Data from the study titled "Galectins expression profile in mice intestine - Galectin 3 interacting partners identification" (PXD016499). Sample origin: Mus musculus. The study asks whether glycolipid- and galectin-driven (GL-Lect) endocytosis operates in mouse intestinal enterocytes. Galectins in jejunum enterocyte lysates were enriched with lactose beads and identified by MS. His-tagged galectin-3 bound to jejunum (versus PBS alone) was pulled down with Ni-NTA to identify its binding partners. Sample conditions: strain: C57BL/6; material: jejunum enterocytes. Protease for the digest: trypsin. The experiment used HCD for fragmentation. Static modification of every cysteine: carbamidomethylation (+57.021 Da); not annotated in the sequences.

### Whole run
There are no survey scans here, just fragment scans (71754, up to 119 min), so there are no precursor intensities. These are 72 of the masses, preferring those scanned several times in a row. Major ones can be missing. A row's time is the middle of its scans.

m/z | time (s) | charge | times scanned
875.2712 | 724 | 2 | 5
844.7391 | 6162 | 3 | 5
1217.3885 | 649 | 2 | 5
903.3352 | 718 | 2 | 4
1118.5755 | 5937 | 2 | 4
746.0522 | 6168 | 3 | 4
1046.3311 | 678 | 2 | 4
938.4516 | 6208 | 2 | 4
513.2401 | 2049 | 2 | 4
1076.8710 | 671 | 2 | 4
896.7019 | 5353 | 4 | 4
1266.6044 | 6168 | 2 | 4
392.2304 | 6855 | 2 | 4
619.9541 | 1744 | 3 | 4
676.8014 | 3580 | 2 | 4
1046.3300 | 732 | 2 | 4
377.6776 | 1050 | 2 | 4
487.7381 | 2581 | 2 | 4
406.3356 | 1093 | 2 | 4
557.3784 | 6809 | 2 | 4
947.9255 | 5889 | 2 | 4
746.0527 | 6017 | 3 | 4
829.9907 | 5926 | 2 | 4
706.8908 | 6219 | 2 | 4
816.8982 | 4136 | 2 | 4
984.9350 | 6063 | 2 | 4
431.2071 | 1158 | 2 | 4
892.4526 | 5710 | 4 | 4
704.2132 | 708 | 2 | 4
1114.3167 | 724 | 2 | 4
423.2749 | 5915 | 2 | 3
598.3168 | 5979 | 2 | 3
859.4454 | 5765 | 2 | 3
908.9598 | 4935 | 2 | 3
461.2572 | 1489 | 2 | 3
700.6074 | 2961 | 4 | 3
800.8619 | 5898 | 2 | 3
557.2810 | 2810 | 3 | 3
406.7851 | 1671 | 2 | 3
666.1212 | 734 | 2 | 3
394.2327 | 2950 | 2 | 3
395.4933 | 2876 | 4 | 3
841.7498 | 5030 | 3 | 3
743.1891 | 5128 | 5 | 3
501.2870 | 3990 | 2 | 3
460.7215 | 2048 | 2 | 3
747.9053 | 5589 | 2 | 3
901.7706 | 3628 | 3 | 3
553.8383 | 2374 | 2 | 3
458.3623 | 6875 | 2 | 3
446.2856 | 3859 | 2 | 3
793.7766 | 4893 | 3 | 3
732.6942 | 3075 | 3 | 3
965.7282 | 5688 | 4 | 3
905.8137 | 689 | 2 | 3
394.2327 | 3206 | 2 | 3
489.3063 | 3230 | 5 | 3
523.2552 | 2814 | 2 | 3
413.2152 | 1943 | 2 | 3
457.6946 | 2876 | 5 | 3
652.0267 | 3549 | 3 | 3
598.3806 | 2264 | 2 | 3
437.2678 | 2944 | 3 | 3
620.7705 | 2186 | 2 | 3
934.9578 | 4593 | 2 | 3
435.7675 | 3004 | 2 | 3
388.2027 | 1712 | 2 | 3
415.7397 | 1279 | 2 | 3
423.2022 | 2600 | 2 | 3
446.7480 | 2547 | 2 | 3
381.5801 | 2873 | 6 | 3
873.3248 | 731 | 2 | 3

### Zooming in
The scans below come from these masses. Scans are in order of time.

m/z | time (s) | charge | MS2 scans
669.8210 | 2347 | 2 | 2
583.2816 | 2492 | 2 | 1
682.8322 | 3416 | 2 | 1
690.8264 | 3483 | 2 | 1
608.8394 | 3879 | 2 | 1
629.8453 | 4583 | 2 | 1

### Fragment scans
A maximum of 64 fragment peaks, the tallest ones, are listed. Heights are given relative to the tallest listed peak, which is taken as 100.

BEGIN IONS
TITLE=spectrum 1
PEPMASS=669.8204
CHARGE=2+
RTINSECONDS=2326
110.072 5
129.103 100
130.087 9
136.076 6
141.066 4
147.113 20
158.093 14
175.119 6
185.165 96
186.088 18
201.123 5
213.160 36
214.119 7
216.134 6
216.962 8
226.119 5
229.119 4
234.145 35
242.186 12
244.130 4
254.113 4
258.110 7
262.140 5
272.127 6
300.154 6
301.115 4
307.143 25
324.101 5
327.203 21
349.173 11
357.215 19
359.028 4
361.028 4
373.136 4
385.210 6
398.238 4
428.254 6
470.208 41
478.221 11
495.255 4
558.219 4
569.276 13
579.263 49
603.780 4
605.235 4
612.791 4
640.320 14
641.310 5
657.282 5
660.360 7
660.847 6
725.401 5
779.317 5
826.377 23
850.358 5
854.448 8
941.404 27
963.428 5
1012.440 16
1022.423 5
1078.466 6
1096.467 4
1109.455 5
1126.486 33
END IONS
Annotation:
147.113,y1+ +K
307.143,y2+ +C
470.208,y3+ +Y
569.276,y4+ +V
826.377,y7+ +GEA
941.404,y8+ +D
1012.440,y9+ +A
1126.486,y10+ +N
213.160,b2+ +LV
327.203,b3+ +N
398.238,b4+ +A
129.103,y1-H2O+
130.087,y1-NH3+
1109.455,y10-NH3+
495.255,b5-H2O+
185.165,a2+
158.093,int(NA-CO)
186.088,int(NA)
214.119,int(VN)
258.110,int(GEA)
300.154,int(EAV)
301.115,int(NAD)
324.101,int(YC)
373.136,int(ADGE)
136.076,Y immonium
ID: LVNADGEAVYCK - 99%

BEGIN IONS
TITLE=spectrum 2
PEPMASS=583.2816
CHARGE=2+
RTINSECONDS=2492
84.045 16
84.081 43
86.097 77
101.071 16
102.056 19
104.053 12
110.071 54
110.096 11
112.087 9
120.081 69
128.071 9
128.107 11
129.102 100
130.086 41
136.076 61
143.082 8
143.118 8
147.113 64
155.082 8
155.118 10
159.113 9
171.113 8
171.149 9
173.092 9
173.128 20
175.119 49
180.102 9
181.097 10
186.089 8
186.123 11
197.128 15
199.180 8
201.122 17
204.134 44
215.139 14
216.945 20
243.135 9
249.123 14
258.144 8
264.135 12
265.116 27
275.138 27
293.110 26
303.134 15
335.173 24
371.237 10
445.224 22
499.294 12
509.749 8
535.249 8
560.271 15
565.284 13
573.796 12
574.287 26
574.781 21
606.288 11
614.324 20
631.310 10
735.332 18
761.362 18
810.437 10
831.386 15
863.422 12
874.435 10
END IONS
Annotation:
147.113,y1+ +K
204.134,y2+ +G
335.173,y3+ +M
535.249,y5+ +AE
606.288,y6+ +A
735.332,y7+ +E
863.422,y8+ +K
303.134,b2+ +[Delta:H(2)C(2)]-FE
560.271,b4+ +KE
631.310,b5+ +A
831.386,b7+ +AE
129.102,y1-H2O+
130.086,y1-NH3+
186.123,y2-H2O+
275.138,a2+
84.045,E-H2O immonium
84.081,K-NH3 immonium
102.056,E immonium
104.053,M immonium
120.081,F immonium
ID: [Delta:H(2)C(2)]-FEKEAAEMGK - 80%

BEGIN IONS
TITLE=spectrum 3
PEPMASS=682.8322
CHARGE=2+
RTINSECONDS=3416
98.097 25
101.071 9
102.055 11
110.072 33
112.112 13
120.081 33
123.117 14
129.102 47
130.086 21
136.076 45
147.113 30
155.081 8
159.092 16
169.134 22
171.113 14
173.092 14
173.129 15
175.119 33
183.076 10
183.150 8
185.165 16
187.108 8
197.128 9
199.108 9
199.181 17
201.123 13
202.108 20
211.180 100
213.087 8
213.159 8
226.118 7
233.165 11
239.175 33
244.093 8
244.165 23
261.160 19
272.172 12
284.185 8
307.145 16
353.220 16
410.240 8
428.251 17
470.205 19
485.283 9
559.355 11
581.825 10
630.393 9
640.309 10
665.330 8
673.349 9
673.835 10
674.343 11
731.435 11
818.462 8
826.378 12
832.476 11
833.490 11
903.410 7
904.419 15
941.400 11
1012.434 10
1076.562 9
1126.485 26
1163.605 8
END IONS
Against scan 1, the neutral mass is about 26.02 Da heavier. Recurring here: that scan's y1+, y2+, y3+, y7+, y8+, y9+ and y10+. Shifted by that mass: scan 1's b3+ to 353.220.
Annotation:
147.113,y1+ +K
307.145,y2+ +C
470.205,y3+ +Y
640.309,y5+ +AV
826.378,y7+ +GE
941.400,y8+ +D
1012.434,y9+ +A
1126.485,y10+ +N
239.175,b2+ +[Delta:H(2)C(2)]-LV
353.220,b3+ +N
129.102,y1-H2O+
130.086,y1-NH3+
112.112,a1+
211.180,a2+
673.835,precursor-H2O++
244.093,int(ADG)
102.055,E immonium
136.076,Y immonium
ID: [Delta:H(2)C(2)]-LVNADGEAVYCK - 85%

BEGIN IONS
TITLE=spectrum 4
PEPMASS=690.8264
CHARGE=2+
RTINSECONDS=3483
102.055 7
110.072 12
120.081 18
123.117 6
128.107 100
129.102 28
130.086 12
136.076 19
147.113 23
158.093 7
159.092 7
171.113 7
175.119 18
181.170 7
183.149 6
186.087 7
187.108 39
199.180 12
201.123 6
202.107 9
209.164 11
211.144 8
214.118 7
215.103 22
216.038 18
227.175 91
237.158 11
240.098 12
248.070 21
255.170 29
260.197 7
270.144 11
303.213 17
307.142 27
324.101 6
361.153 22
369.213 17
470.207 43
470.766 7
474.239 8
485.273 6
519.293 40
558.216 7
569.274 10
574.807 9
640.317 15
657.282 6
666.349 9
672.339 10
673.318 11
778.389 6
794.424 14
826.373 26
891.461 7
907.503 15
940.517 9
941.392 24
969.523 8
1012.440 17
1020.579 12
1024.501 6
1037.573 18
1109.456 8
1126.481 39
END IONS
Relative to scan 1, the neutral mass is about 42.01 Da heavier. Shared peaks include scan 1's y1+, y2+, y3+, y4+, y7+, y8+, y9+ and y10+. Shifted by that mass: that scan's b2+ to 255.170, b3+ to 369.213.
Annotation:
147.113,y1+ +K
307.142,y2+ +C
470.207,y3+ +Y
569.274,y4+ +V
640.317,y5+ +A
826.373,y7+ +GE
941.392,y8+ +D
1012.440,y9+ +A
1126.481,y10+ +N
255.170,b2+ +[Acetyl]-LV
369.213,b3+ +N
129.102,y1-H2O+
130.086,y1-NH3+
1109.456,y10-NH3+
237.158,b2-H2O+
128.107,a1+
227.175,a2+
158.093,int(NA-CO)
171.113,int(AV)
186.087,int(NA)
214.118,int(VN)
324.101,int(YC)
102.055,E immonium
136.076,Y immonium
ID: [Acetyl]-LVNADGEAVYCK - 75%

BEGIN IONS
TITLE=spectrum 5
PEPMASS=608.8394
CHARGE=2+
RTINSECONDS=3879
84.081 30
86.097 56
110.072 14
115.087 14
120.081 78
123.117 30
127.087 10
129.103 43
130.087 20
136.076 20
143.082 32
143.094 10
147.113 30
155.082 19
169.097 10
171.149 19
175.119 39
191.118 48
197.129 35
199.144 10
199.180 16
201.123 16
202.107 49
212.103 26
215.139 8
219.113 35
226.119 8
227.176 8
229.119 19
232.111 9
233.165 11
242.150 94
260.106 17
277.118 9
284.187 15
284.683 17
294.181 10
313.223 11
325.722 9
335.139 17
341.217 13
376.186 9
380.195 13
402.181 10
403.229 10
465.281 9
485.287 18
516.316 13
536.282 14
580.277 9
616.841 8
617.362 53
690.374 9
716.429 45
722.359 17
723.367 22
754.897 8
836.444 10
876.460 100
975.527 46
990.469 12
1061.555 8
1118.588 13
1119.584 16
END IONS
Annotation:
175.119,y1+ +R
403.229,y3+ +LD
516.316,y4+ +L
617.362,y5+ +T
716.429,y6+ +V
876.460,y7+ +C
975.527,y8+ +V
143.082,b2+ +AA
242.150,b3+ +V
341.217,b4+ +V
115.087,a2+
313.223,a4+
86.097,L/I immonium
ID: AAVVCVTLLDR - 99%

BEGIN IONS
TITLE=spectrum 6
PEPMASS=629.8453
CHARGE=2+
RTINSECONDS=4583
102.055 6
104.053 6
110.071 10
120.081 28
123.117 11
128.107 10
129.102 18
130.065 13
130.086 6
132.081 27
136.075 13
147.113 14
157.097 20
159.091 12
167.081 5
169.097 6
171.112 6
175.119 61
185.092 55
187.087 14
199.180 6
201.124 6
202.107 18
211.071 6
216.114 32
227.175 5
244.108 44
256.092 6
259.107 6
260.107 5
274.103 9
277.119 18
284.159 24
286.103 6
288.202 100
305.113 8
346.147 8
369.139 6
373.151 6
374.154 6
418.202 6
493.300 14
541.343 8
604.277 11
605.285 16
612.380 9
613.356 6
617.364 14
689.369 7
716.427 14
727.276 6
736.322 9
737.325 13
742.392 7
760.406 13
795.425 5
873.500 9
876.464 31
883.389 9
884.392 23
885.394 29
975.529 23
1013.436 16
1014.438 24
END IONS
Against scan 5, the neutral mass is about 42.01 Da heavier. Shared peaks include scan 5's y1+, y5+, y6+, y7+ and y8+. Shifted by that mass: scan 5's b2+ to 185.092, b3+ to 284.159.
Annotation:
175.119,y1+ +R
617.364,y5+
716.427,y6+ +V
876.464,y7+ +C
975.529,y8+ +V
185.092,b2+ +[Acetyl]-AA
284.159,b3+ +V
167.081,b2-H2O+
157.097,a2+
ID: [Acetyl]-AAVVCVTLLDR - 80%

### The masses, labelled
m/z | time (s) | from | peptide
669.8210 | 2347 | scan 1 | LVNADGEAVYCK
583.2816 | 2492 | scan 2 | [Delta:H(2)C(2)]-FEKEAAEMGK (uncertain)
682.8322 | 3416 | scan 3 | [Delta:H(2)C(2)]-LVNADGEAVYCK
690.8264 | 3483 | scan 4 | [Acetyl]-LVNADGEAVYCK (uncertain)
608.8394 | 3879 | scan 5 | AAVVCVTLLDR
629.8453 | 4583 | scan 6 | [Acetyl]-AAVVCVTLLDR (uncertain)